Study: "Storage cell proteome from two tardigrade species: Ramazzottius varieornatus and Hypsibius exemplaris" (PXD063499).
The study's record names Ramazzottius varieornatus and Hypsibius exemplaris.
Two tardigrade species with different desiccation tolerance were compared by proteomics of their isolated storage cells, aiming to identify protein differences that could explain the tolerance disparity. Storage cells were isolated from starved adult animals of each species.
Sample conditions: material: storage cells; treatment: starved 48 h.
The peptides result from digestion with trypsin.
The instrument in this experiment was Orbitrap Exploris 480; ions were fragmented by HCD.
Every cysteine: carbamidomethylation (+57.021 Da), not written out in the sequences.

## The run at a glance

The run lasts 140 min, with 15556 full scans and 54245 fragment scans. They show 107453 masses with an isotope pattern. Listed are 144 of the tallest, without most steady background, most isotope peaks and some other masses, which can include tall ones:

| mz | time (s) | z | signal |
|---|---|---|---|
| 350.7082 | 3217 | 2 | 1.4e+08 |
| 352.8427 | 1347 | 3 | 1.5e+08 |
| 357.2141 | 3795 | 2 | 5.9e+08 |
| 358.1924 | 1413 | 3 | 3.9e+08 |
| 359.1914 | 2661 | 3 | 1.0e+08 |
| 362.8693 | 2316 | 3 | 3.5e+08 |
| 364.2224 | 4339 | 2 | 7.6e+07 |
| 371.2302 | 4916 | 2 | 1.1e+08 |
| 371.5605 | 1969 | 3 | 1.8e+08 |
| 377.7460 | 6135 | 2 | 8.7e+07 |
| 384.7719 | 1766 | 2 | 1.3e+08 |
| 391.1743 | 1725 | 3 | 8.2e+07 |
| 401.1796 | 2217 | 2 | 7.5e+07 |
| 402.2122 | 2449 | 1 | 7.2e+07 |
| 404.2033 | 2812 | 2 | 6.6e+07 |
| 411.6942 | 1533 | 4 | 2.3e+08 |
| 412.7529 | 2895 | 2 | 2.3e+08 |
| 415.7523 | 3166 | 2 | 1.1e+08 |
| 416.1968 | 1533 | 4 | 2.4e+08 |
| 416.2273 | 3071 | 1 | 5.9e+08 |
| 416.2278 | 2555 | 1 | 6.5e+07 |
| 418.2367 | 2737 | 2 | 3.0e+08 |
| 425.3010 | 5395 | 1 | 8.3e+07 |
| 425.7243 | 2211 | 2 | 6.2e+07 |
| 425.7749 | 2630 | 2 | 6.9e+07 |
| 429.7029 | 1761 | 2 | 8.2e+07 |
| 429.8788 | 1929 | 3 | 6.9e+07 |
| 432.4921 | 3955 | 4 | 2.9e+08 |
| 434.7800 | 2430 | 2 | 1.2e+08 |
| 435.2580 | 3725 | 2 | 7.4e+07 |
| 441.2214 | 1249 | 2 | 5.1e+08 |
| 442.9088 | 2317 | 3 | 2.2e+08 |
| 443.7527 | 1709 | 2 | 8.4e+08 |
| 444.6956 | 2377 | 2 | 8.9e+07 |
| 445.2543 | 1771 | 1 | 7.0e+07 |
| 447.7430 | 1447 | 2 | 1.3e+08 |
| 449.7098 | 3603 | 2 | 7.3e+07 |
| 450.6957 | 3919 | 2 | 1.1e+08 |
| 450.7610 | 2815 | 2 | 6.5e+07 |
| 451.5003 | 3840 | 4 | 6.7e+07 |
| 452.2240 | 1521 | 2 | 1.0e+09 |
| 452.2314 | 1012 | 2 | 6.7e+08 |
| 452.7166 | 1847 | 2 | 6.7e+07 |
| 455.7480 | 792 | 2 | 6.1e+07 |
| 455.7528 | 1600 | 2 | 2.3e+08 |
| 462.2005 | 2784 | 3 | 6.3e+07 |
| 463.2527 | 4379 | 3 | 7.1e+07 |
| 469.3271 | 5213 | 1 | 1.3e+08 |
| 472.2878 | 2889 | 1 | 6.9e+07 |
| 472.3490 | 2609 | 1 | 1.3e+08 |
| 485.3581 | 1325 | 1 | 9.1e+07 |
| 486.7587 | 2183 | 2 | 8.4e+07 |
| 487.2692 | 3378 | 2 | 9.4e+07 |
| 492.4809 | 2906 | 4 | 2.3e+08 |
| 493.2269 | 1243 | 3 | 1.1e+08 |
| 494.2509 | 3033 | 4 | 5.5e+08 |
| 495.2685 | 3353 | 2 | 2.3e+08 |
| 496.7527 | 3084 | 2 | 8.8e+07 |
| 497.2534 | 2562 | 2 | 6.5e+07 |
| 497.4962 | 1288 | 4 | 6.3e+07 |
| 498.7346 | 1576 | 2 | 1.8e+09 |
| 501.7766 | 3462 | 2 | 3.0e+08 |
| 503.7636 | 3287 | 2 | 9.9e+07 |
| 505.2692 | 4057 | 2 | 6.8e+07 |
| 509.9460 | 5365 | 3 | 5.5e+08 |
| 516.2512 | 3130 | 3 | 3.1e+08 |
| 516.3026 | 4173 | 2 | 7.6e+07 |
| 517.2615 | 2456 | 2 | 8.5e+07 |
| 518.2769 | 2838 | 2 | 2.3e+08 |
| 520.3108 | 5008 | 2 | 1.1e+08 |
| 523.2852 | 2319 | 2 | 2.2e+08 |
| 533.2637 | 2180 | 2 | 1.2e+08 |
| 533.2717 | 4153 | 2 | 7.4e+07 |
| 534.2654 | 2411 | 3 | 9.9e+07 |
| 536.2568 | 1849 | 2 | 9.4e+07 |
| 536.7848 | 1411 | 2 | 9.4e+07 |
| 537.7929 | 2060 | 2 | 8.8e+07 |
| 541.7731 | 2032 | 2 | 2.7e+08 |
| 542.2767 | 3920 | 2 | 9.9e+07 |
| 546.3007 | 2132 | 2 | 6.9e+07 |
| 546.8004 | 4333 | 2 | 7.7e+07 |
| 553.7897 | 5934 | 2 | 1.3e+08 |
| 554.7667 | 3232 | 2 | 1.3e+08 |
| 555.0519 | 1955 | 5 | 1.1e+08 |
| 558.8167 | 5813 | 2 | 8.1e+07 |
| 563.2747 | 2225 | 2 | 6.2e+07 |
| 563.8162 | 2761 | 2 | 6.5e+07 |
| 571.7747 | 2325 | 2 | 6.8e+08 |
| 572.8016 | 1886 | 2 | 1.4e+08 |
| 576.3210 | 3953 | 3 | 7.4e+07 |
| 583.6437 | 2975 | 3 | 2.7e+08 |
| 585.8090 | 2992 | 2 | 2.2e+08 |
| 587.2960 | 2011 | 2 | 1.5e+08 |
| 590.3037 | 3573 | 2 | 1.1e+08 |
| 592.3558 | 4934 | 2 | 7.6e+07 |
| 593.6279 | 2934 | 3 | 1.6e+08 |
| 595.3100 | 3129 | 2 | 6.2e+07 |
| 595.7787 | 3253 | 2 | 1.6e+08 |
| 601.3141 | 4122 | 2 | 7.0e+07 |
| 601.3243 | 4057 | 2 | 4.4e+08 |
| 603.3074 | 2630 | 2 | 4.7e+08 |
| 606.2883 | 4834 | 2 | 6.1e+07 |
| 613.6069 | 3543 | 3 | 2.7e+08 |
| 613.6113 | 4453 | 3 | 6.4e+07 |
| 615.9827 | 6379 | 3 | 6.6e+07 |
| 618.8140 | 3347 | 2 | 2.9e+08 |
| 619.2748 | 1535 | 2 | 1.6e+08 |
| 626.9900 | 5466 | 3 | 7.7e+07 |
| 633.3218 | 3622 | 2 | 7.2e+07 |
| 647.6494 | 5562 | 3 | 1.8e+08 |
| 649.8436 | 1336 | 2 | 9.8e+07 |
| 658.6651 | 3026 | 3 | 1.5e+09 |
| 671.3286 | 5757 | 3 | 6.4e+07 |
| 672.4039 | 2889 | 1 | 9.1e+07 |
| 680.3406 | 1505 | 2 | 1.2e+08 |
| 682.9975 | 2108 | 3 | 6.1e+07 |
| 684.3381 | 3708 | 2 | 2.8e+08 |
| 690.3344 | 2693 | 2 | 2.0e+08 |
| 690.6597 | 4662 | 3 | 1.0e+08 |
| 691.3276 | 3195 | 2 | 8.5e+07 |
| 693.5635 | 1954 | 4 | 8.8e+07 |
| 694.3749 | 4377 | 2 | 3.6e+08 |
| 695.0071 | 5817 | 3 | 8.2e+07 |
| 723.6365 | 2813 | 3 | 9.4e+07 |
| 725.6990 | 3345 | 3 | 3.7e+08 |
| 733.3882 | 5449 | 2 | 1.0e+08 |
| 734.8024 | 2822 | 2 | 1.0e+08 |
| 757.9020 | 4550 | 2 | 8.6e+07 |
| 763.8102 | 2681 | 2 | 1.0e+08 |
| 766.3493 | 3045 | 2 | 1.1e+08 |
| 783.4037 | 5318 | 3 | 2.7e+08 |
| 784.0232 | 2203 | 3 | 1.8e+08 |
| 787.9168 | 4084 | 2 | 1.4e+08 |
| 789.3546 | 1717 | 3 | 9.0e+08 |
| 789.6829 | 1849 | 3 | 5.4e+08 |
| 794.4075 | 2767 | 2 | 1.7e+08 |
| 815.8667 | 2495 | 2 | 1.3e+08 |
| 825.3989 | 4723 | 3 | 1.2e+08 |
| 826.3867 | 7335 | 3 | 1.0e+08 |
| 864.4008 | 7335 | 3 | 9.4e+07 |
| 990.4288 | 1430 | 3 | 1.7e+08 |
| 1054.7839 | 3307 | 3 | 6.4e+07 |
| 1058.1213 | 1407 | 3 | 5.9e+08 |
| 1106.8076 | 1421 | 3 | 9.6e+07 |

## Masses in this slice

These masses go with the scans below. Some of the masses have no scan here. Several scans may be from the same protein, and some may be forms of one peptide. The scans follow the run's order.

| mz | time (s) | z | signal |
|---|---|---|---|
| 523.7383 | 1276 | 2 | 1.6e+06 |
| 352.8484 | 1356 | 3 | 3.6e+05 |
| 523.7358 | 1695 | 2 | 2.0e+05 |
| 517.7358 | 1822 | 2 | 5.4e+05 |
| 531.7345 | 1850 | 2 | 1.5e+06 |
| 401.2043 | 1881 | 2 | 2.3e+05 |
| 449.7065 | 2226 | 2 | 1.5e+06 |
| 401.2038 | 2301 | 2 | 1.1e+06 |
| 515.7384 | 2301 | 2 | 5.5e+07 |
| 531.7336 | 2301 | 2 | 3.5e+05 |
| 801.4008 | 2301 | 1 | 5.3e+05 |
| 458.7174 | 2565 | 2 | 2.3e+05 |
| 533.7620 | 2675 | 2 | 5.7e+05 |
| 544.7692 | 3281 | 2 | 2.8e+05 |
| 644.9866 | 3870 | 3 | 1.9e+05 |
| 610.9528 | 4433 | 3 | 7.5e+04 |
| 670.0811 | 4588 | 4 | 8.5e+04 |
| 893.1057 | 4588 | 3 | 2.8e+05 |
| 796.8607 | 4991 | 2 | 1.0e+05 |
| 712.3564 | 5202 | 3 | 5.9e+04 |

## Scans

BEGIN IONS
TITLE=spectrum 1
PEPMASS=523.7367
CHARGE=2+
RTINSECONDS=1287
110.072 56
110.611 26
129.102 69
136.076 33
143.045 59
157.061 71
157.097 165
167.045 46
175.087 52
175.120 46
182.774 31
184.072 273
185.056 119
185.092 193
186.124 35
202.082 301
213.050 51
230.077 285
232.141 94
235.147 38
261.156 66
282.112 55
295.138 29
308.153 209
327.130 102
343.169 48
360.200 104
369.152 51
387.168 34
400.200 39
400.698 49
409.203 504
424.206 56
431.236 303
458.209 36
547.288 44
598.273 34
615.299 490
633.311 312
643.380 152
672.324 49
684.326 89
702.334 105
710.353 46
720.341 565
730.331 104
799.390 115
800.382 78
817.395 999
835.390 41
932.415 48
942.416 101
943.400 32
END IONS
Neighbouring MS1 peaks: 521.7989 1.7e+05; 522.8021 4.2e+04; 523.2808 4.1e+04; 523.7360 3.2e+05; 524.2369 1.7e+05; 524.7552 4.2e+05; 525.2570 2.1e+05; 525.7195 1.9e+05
Ion assignments:
ion	m/z
y1	175.120
y2	232.141
y3	360.200
y4	431.236
y5	633.311
y6	720.341
y7	817.395
y7++	409.203
y8	932.415
b2	230.077
b3	327.130
y3-NH3	343.169
y6-H2O	702.334
y7-H2O	799.390
y7-H2O++	400.200
b2-NH3	213.050
a2	202.082
int PS-CO	157.097
int PS	185.092
int PSW(+15.99)	387.168
Shortlist: {"NDPSW(+15.99)AQGR": "very likely, 90%"}
Source protein: Uncharacterized protein (RvY_16217-1, A0A1D1VYM0)

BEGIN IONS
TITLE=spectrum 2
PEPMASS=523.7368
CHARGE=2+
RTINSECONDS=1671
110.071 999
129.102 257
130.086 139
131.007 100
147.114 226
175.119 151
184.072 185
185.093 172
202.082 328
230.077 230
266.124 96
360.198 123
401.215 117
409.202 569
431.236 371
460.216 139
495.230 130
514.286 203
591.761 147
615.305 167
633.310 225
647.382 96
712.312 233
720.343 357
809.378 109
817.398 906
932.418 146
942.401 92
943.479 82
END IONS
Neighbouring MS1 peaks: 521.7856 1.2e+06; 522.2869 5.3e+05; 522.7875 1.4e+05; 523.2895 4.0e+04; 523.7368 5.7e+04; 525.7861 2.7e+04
The same precursor as scan 1, but 6 min later. The peaks in common include scan 1's y1, y3, y4, y5, y6, y7, y7++ and y8.
Ion assignments:
ion	m/z
y1	175.119
y3	360.198
y4	431.236
y5	633.310
y6	720.343
y7	817.398
y7++	409.202
y8	932.418
b2	230.077
a2	202.082
int PS	185.093
Shortlist: {"NDPSW(+15.99)AQGR": "very likely, 90%"}
Source protein: Uncharacterized protein (RvY_16217-1, A0A1D1VYM0)

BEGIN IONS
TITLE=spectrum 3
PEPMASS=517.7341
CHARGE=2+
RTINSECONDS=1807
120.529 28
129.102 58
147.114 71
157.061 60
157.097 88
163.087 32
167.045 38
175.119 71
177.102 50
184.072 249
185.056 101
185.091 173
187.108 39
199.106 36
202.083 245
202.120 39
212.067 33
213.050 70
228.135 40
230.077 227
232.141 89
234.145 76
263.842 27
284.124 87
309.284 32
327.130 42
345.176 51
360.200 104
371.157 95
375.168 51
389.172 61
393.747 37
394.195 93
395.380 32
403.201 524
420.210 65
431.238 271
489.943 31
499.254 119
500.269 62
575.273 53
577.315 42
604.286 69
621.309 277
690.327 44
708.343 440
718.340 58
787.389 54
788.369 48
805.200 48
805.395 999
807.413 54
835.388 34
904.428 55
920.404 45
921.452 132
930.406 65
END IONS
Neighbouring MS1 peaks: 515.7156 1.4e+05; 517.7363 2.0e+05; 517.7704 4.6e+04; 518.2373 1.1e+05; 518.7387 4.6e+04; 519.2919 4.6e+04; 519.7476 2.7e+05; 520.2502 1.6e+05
Relative to scan 1, this peptide measures about 12.01 Da lighter. Shared peaks include that scan's b2, b3, y1, y2, y3 and y4. Moved by the same mass, divided by the ion's charge: scan 1's y5 to 621.309, y6 to 708.343, y7 to 805.395, y7++ to 403.201.
Ion assignments:
ion	m/z
y1	175.119
y2	232.141
y3	360.200
y4	431.238
y5	621.309
y6	708.343
y7	805.395
y7++	403.201
b2	230.077
b3	327.130
y5-NH3	604.286
y6-H2O	690.327
y7-H2O	787.389
y7-NH3	788.369
y7-H2O++	394.195
b2-H2O	212.067
b2-NH3	213.050
a2	202.083
int PS-CO	157.097
int PS	185.091
int PSW(+3.99)	375.168
Shortlist: {"NDPSW(+3.99)AQGR": "very likely, 90%"}
Source protein: Uncharacterized protein (RvY_16217-1, A0A1D1VYM0)

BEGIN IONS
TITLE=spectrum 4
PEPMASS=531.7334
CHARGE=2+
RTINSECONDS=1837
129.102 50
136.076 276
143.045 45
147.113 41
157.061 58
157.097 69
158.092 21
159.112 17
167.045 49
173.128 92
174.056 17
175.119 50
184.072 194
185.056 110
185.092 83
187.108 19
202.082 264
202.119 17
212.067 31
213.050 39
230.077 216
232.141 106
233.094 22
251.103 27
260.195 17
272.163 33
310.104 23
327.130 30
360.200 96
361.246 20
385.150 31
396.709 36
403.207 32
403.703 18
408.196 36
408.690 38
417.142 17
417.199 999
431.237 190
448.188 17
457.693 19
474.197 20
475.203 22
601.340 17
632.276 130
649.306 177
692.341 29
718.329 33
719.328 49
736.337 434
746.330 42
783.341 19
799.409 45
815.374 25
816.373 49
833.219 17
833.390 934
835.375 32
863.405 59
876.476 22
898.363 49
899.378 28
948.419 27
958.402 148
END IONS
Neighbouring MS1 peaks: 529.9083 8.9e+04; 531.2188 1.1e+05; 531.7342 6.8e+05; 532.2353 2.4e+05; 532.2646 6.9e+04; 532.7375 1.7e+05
Compared with scan 2, this peptide measures about 15.99 Da heavier. Shared peaks include scan 2's b2, y1, y3 and y4. Shifted by that mass, divided by the ion's charge: scan 2's y5 to 649.306, y6 to 736.337, y7 to 833.390, y7++ to 417.199, y8 to 948.419.
Ion assignments:
ion	m/z
y1	175.119
y2	232.141
y3	360.200
y4	431.237
y5	649.306
y6	736.337
y7	833.390
y7++	417.199
y8	948.419
b2	230.077
b3	327.130
y1-NH3	158.092
y5-NH3	632.276
y6-H2O	718.329
y7-H2O	815.374
y7-H2O++	408.196
y7-NH3++	408.690
b2-H2O	212.067
b2-NH3	213.050
b3-NH3	310.104
a2	202.082
int PS-CO	157.097
int PS	185.092
int PSW(+31.99)A	474.197
Shortlist: {"NDPSW(+31.99)AQGR": "very likely, 90%"}
Source protein: Uncharacterized protein (RvY_16217-1, A0A1D1VYM0)

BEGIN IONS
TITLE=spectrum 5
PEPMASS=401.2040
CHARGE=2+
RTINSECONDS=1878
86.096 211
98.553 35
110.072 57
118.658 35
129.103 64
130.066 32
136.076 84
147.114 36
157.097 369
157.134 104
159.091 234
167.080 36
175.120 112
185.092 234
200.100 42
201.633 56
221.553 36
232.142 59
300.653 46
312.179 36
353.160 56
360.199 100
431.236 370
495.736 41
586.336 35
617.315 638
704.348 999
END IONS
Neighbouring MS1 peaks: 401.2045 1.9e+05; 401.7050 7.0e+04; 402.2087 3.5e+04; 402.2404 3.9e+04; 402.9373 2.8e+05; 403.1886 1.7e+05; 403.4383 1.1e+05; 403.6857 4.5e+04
Compared with scan 3, the neutral mass is about 233.06 Da lighter. Recurring here: that scan's y1, y2, y3 and y4.
Ion assignments:
ion	m/z
y1	175.120
y2	232.142
y3	360.199
y4	431.236
y5	617.315
y6	704.348
b2	185.092
b2-H2O	167.080
b3-H2O	353.160
a2	157.097
Imm-W	159.091
Shortlist: {"PSWAQGR": "near certain, 99%"}
Source protein: Uncharacterized protein (RvY_16217-1, A0A1D1VYM0)

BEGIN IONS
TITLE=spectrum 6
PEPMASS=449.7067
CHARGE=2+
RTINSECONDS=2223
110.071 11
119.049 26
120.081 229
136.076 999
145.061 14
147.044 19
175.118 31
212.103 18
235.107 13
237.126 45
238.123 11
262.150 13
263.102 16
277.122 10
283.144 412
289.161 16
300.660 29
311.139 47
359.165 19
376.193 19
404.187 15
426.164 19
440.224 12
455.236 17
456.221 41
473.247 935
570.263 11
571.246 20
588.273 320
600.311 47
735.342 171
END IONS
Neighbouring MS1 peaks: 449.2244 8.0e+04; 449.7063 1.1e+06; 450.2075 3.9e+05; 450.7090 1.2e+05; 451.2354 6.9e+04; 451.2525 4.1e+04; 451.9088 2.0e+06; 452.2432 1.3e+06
Ion assignments:
ion	m/z
y1	175.118
y2	262.150
y3	376.193
y4	473.247
y4++	237.126
y5	588.273
y6	735.342
b2	311.139
b3	426.164
y3-NH3	359.165
y4-H2O	455.236
y4-NH3	456.221
y5-H2O	570.263
y5-NH3	571.246
a2	283.144
int PN	212.103
int FD-CO	235.107
int FD	263.102
Imm-F	120.081
Imm-Y	136.076
Shortlist: {"YFDPNSR": "near certain, 99%"}
Source protein: Homogentisate 1,2-dioxygenase (RvY_02926-1, A0A1D1UPS2)

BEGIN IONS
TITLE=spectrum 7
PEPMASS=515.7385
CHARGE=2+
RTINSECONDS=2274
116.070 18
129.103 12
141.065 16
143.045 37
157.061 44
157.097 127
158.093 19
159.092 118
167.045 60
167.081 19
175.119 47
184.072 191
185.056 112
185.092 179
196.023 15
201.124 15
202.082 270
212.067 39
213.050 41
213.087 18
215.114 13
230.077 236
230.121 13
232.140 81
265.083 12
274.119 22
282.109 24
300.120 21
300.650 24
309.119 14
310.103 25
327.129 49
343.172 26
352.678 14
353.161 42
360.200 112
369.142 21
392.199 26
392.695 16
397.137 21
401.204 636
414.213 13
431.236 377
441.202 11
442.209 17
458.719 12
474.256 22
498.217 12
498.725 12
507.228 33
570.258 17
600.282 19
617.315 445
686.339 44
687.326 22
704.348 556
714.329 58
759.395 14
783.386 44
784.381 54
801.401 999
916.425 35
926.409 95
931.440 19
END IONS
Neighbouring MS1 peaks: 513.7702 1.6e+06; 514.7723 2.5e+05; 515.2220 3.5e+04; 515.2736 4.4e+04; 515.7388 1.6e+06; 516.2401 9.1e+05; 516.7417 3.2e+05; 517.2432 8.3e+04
Against scan 3, the neutral mass is about 3.99 Da lighter. Shared peaks include that scan's b2, b3, y1, y2, y3 and y4. Shifted by that mass, divided by the ion's charge: that scan's y5 to 617.315, y6 to 704.348, y7 to 801.401, y7++ to 401.204.
Ion assignments:
ion	m/z
y1	175.119
y2	232.140
y3	360.200
y4	431.236
y5	617.315
y6	704.348
y6++	352.678
y7	801.401
y7++	401.204
y8	916.425
y8++	458.719
b2	230.077
b3	327.129
y1-NH3	158.093
y2-NH3	215.114
y3-NH3	343.172
y4-NH3	414.213
y5-NH3++	300.650
y6-H2O	686.339
y6-NH3	687.326
y7-H2O	783.386
y7-NH3	784.381
y7-H2O++	392.199
y7-NH3++	392.695
b2-H2O	212.067
b2-NH3	213.050
b3-H2O	309.119
b3-NH3	310.103
b4-NH3	397.137
a2	202.082
parent-NH3++	507.228
int PS-CO	157.097
int PS-H2O	167.081
int PS	185.092
int DP	213.087
int SW	274.119
int DPS-H2O	282.109
int DPS	300.120
int PSWA	442.209
Imm-W	159.092
Shortlist: {"NDPSWAQGR": "near certain, 99%"}
Source protein: Uncharacterized protein (RvY_16217-1, A0A1D1VYM0)

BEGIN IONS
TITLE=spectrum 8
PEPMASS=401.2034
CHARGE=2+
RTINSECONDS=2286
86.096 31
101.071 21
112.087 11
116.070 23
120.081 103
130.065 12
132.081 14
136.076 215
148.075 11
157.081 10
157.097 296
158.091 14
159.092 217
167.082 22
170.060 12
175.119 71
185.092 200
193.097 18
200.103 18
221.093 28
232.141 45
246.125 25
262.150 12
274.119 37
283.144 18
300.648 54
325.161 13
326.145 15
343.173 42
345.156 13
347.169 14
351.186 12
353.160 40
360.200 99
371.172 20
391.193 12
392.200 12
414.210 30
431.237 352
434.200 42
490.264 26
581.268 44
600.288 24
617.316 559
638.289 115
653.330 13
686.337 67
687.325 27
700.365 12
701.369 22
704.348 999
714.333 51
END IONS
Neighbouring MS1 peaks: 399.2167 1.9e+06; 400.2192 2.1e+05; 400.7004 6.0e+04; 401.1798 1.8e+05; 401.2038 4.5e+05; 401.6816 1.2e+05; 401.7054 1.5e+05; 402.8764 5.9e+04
Same precursor as scan 5, but 7 min later. Recurring here: scan 5's b2, y1, y2, y3, y4, y5 and y6.
Ion assignments:
ion	m/z
y1	175.119
y2	232.141
y3	360.200
y4	431.237
y5	617.316
y6	704.348
b2	185.092
b3	371.172
y1-NH3	158.091
y4-NH3	414.210
y5-NH3	600.288
y5-NH3++	300.648
y6-H2O	686.337
y6-NH3	687.325
b2-H2O	167.082
b3-H2O	353.160
a2	157.097
a3	343.173
parent-H2O++	392.200
int AQ	200.103
int SW-CO	246.125
int SW	274.119
int SWA	345.156
Imm-Q	101.071
Imm-R-NH3	112.087
Imm-W	159.092
Shortlist: {"PSWAQGR": "near certain, 99%"}
Source protein: Uncharacterized protein (RvY_16217-1, A0A1D1VYM0)

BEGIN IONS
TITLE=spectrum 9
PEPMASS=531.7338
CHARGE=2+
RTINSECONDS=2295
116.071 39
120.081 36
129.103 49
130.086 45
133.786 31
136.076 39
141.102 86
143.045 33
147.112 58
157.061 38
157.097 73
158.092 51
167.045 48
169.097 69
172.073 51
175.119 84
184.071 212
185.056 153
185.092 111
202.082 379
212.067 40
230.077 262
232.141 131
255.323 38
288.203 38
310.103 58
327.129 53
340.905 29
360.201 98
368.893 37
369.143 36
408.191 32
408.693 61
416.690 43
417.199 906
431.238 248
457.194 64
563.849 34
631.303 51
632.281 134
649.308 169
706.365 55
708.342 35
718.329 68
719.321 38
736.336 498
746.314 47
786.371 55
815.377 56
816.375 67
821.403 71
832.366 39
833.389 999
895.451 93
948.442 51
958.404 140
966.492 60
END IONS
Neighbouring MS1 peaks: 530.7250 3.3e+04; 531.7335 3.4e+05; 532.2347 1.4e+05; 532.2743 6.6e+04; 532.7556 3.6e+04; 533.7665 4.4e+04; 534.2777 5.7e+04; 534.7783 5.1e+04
The same precursor as scan 4, but 8 min later. Recurring here: scan 4's y1, y2, y3, y4, y5, y6, y7 and y7++.
Ion assignments:
ion	m/z
y1	175.119
y2	232.141
y3	360.201
y4	431.238
y5	649.308
y6	736.336
y7	833.389
y7++	417.199
b2	230.077
b3	327.129
y1-NH3	158.092
y5-NH3	632.281
y6-H2O	718.329
y6-NH3	719.321
y7-H2O	815.377
y7-NH3	816.375
y7-H2O++	408.191
y7-NH3++	408.693
b2-H2O	212.067
b3-NH3	310.103
a2	202.082
int PS-CO	157.097
int PS	185.092
Shortlist: {"NDPSW(+31.99)AQGR": "very likely, 90%"}
Source protein: Uncharacterized protein (RvY_16217-1, A0A1D1VYM0)

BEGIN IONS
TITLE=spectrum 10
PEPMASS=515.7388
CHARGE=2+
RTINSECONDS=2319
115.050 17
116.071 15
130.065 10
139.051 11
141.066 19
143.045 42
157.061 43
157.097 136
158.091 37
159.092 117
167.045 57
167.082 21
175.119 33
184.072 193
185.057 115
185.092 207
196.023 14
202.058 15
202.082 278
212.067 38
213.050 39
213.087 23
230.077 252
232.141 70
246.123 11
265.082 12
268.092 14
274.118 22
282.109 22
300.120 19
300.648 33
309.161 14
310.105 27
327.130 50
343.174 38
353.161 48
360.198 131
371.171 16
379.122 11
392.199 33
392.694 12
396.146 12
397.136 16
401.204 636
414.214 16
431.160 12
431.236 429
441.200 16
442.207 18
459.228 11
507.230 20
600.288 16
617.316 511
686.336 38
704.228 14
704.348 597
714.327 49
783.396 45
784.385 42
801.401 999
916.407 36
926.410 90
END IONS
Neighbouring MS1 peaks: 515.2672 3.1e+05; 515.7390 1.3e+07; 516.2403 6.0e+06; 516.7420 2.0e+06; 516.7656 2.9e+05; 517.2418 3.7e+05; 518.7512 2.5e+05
Same precursor as scan 7. Shared peaks include scan 7's y1, y2, y3, y4, y5, y6, y7 and y7++.
Ion assignments:
ion	m/z
y1	175.119
y2	232.141
y3	360.198
y4	431.236
y5	617.316
y5++	309.161
y6	704.348
y7	801.401
y7++	401.204
b2	230.077
b3	327.130
y1-NH3	158.091
y3-NH3	343.174
y4-NH3	414.214
y5-NH3	600.288
y5-NH3++	300.648
y6-H2O	686.336
y7-H2O	783.396
y7-H2O++	392.199
y7-NH3++	392.694
b2-H2O	212.067
b2-NH3	213.050
b3-NH3	310.105
b4-NH3	397.136
a2	202.082
parent-NH3++	507.230
int PS-CO	157.097
int PS-H2O	167.082
int PS	185.092
int DP	213.087
int SW-CO	246.123
int SW	274.118
int DPS-H2O	282.109
int DPS	300.120
int PSW-H2O	353.161
int PSW	371.171
int PSWA	442.207
Imm-W	159.092
Shortlist: {"NDPSWAQGR": "near certain, 99%"}
Source protein: Uncharacterized protein (RvY_16217-1, A0A1D1VYM0)

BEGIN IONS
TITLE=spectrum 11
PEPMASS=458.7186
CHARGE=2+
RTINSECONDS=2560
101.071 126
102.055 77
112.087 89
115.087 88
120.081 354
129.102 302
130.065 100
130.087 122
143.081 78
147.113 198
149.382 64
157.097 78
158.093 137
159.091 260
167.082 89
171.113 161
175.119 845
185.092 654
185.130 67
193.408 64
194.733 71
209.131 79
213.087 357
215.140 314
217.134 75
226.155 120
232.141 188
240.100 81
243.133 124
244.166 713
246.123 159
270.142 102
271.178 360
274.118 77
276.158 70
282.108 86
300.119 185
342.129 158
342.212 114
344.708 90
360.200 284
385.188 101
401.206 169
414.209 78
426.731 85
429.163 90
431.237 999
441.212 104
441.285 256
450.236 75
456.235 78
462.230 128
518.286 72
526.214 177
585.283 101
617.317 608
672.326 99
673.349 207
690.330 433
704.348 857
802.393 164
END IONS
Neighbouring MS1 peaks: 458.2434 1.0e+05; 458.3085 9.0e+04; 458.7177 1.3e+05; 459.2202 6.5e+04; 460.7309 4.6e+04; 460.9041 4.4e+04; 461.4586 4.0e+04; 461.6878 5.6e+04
Against scan 7, the neutral mass is about 114.04 Da lighter. The peaks in common include scan 7's y1, y2, y3, y4, y5, y6 and y7++. Moved by the same mass: scan 7's b3 to 213.087 (b2 here).
Ion assignments:
ion	m/z
y1	175.119
y2	232.141
y3	360.200
y4	431.237
y5	617.317
y6	704.348
y7++	401.206
b2	213.087
b3	300.119
y1-NH3	158.093
y4-NH3	414.209
b3-H2O	282.108
a2	185.092
int SW-CO	246.123
int SW	274.118
Imm-Q	101.071
Imm-R-NH3	112.087
Imm-W	159.091
Shortlist: {"DPSWAQGR": "near certain, 99%"}
Source protein: Uncharacterized protein (RvY_16217-1, A0A1D1VYM0)

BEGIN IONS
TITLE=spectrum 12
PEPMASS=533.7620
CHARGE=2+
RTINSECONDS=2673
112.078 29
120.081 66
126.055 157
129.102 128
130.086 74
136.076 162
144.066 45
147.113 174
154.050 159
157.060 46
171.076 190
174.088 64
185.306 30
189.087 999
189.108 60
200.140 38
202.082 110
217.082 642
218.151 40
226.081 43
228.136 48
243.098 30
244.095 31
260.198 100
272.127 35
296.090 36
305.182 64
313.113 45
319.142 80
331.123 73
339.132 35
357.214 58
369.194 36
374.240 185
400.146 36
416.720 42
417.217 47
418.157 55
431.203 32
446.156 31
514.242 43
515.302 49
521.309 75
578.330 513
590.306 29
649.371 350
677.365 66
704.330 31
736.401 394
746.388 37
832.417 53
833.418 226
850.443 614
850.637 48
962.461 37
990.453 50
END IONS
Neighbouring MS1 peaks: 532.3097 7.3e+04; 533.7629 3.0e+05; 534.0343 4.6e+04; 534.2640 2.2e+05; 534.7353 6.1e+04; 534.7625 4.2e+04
Ion assignments:
ion	m/z
y1	147.113
y2	260.198
y3	374.240
y4	521.309
y5	578.330
y6	649.371
y7	736.401
y8	850.443
b2	217.082
b3	331.123
b4	418.157
y1-H2O	129.102
y1-NH3	130.086
y3-NH3	357.214
y8-NH3	833.418
y8-H2O++	416.720
y9-NH3	962.461
b3-H2O	313.113
b4-H2O	400.146
a2	189.087
int NS-CO	174.088
int NL-CO	200.140
int NS	202.082
int EN-H2O	226.081
int NL	228.136
int EN	244.095
int GFN	319.142
Imm-F	120.081
Shortlist: {"SENSAGFNLK": "near certain, 99%"}
Source protein: Bax inhibitor 1 (RvY_17478-1, A0A1D1W4F8)

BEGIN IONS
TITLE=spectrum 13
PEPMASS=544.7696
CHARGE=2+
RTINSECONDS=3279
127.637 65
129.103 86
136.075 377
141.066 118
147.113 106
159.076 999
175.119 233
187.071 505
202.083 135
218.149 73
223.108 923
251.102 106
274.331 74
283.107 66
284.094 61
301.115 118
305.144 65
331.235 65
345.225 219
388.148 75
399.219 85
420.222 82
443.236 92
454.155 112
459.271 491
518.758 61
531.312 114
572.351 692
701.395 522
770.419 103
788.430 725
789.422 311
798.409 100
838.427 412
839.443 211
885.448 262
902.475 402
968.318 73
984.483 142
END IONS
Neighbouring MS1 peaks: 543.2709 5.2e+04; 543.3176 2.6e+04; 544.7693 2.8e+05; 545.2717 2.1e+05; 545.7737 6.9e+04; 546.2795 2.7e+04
Ion assignments:
ion	m/z
y1	175.119
y3	345.225
y4	459.271
y5	572.351
y6	701.395
y7	788.430
y8	902.475
b2	187.071
b3	301.115
b4	388.148
y7-H2O	770.419
y8-NH3	885.448
b3-H2O	283.107
a2	159.076
int NS	202.083
Shortlist: {"DANSELNGLR": "near certain, 99%"}
Source protein: LTD domain-containing protein (RvY_15973-1, A0A1D1VWT5)

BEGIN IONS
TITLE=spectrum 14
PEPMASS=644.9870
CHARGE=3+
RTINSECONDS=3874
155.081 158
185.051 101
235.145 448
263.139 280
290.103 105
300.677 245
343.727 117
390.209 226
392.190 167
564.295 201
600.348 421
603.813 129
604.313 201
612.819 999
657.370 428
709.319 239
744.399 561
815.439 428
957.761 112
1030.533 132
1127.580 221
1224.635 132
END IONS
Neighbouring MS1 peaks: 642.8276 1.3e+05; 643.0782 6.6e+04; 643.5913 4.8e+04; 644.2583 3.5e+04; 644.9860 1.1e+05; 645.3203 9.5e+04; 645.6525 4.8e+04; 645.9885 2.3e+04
Ion assignments:
ion	m/z
y3	390.209
y5	600.348
y5++	300.677
y6	657.370
y7	744.399
y8	815.439
y10	1030.533
y11	1127.580
y11++	564.295
y12	1224.635
y12++	612.819
b2	263.139
b6	709.319
y12-H2O++	603.813
y12-NH3++	604.313
a2	235.145
int GP	155.081
Shortlist: {"VYEGPYPPSQASGPISQR": "near certain, 99%"}
Source protein: OCIA domain-containing protein (RvY_15428-1, A0A1D1VY63)

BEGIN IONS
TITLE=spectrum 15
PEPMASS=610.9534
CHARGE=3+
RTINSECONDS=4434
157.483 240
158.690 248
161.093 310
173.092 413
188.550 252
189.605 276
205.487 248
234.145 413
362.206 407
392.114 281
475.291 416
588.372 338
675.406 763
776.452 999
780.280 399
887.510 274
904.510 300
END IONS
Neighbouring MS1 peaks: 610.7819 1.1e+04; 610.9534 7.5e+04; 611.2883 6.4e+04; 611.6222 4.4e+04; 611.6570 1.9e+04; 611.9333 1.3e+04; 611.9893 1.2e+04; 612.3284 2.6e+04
Ion assignments:
ion	m/z
y2	234.145
y3	362.206
y4	475.291
y5	588.372
y6	675.406
y7	776.452
y8	904.510
b2	173.092
b7	780.280
int M(+15.99)ED	392.114
Shortlist: {"TAM(+15.99)EDSEFQTSLLQSK": "near certain, 99%"}
Source protein: LTD domain-containing protein (RvY_15973-1, A0A1D1VWT5)

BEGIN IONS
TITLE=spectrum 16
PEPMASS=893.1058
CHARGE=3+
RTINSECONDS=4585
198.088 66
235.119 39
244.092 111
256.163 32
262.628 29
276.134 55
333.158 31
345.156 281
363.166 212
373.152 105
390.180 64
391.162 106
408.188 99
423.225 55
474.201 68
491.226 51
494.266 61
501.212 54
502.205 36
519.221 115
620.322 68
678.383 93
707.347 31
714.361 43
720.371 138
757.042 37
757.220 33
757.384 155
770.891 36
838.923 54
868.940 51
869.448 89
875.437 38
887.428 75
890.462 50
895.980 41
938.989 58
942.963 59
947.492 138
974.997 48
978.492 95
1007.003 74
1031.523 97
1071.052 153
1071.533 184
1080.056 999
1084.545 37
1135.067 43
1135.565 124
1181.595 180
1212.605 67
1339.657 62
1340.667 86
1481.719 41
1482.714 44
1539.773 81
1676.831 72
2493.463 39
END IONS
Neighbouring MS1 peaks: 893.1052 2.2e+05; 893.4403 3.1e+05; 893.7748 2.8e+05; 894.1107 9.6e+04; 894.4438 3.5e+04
Ion assignments:
ion	m/z
y3	423.225
y4	494.266
y6	678.383
y8	890.462
y9	947.492
y10	1084.545
y11	1181.595
y13	1339.657
y15	1539.773
y16	1676.831
y16++	838.923
y18++	938.989
y21++	1031.523
y22++	1080.056
b3	244.092
b4	391.162
b5	519.221
b20++	942.963
y22-H2O++	1071.052
y22-NH3++	1071.533
y23-H2O++	1135.067
y23-NH3++	1135.565
b4-H2O	373.152
b5-H2O	501.212
a4	363.166
a5	491.226
parent-NH3+++	887.428
int PH	235.119
int FQ	276.134
int GFQ	333.158
int GGFQ	390.180
y13 13C	1340.667
Shortlist: {"EGGFQPGGASLHSIGTPHGPDALAFEK": "near certain, 99%"}
Source protein: Homogentisate 1,2-dioxygenase (RvY_02926-1, A0A1D1UPS2)

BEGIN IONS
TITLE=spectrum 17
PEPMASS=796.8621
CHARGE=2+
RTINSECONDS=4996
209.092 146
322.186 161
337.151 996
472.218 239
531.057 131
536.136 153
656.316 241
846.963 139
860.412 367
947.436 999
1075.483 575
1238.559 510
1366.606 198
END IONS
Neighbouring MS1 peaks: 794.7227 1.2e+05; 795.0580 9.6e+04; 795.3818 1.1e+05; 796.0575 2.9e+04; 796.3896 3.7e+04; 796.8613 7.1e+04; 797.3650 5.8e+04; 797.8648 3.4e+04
Ion assignments:
ion	m/z
y2	322.186
y5	656.316
y7	860.412
y8	947.436
y9	1075.483
y10	1238.559
y11	1366.606
b2-H2O	209.092
b3-H2O	337.151
Shortlist: {"EPQYQSGFGNYFR": "near certain, 99%"}
Source protein: Homogentisate 1,2-dioxygenase (RvY_02926-1, A0A1D1UPS2)

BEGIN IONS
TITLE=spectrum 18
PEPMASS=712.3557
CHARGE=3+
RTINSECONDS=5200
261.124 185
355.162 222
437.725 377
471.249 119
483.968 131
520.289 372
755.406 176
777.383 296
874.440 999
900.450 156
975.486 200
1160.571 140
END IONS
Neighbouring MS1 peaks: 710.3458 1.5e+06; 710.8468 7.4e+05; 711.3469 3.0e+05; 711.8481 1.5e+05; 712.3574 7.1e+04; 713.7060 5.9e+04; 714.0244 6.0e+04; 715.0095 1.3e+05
Ion assignments:
ion	m/z
y4	520.289
y7	777.383
y8	874.440
y8++	437.725
b2	261.124
b7	755.406
b9	975.486
b11	1160.571
b8-H2O	900.450
int PGAE	355.162
Shortlist: {"YPIPGQVYGGQTPGAEPFTR": "very likely, 90%"}
Source protein: OCIA domain-containing protein (RvY_15428-1, A0A1D1VY63)

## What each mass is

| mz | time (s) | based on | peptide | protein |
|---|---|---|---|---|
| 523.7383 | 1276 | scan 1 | NDPSW(+15.99)AQGR | Uncharacterized protein (A0A1D1VYM0) |
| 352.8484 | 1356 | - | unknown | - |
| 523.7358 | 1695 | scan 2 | NDPSW(+15.99)AQGR | Uncharacterized protein (A0A1D1VYM0) |
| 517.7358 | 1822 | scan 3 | NDPSW(+3.99)AQGR | Uncharacterized protein (A0A1D1VYM0) |
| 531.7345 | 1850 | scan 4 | NDPSW(+31.99)AQGR | Uncharacterized protein (A0A1D1VYM0) |
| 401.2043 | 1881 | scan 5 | PSWAQGR | Uncharacterized protein (A0A1D1VYM0) |
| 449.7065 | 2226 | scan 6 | YFDPNSR | Homogentisate 1,2-dioxygenase (A0A1D1UPS2) |
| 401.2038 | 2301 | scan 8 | PSWAQGR | Uncharacterized protein (A0A1D1VYM0) |
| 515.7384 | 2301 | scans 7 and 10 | NDPSWAQGR | Uncharacterized protein (A0A1D1VYM0) |
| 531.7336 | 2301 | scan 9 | NDPSW(+31.99)AQGR | Uncharacterized protein (A0A1D1VYM0) |
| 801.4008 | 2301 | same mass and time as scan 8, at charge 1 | PSWAQGR | Uncharacterized protein (A0A1D1VYM0) |
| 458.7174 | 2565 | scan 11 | DPSWAQGR | Uncharacterized protein (A0A1D1VYM0) |
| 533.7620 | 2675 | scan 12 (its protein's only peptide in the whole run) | SENSAGFNLK | Bax inhibitor 1 (A0A1D1W4F8) (rests on one peptide) |
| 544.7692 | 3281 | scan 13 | DANSELNGLR | LTD domain-containing protein (A0A1D1VWT5) |
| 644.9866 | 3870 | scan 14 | VYEGPYPPSQASGPISQR | OCIA domain-containing protein (A0A1D1VY63) |
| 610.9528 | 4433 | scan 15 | TAM(+15.99)EDSEFQTSLLQSK | LTD domain-containing protein (A0A1D1VWT5) |
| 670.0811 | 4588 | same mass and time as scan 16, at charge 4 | EGGFQPGGASLHSIGTPHGPDALAFEK | Homogentisate 1,2-dioxygenase (A0A1D1UPS2) |
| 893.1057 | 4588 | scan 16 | EGGFQPGGASLHSIGTPHGPDALAFEK | Homogentisate 1,2-dioxygenase (A0A1D1UPS2) |
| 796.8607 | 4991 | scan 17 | EPQYQSGFGNYFR | Homogentisate 1,2-dioxygenase (A0A1D1UPS2) |
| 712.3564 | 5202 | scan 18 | YPIPGQVYGGQTPGAEPFTR | OCIA domain-containing protein (A0A1D1VY63) |

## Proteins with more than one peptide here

- Scans 1, 2, 3, 4, 5, 7, 8, 9, 10 and 11: 3 peptides of Uncharacterized protein (RvY_16217-1, A0A1D1VYM0). These scans cover residues 50-58 of its 66 residues.
- Scans 6, 16 and 17: 3 peptides of Homogentisate 1,2-dioxygenase (RvY_02926-1, A0A1D1UPS2). These scans cover residues 8-20, 356-382 and 435-441 of its 446 residues.
- Scans 13 and 15: 2 peptides of LTD domain-containing protein (RvY_15973-1, A0A1D1VWT5). These scans cover residues 177-186 and 261-276 of its 648 residues.
- Scans 14 and 18: 2 peptides of OCIA domain-containing protein (RvY_15428-1, A0A1D1VY63). These scans cover residues 90-109 and 223-240 of its 343 residues.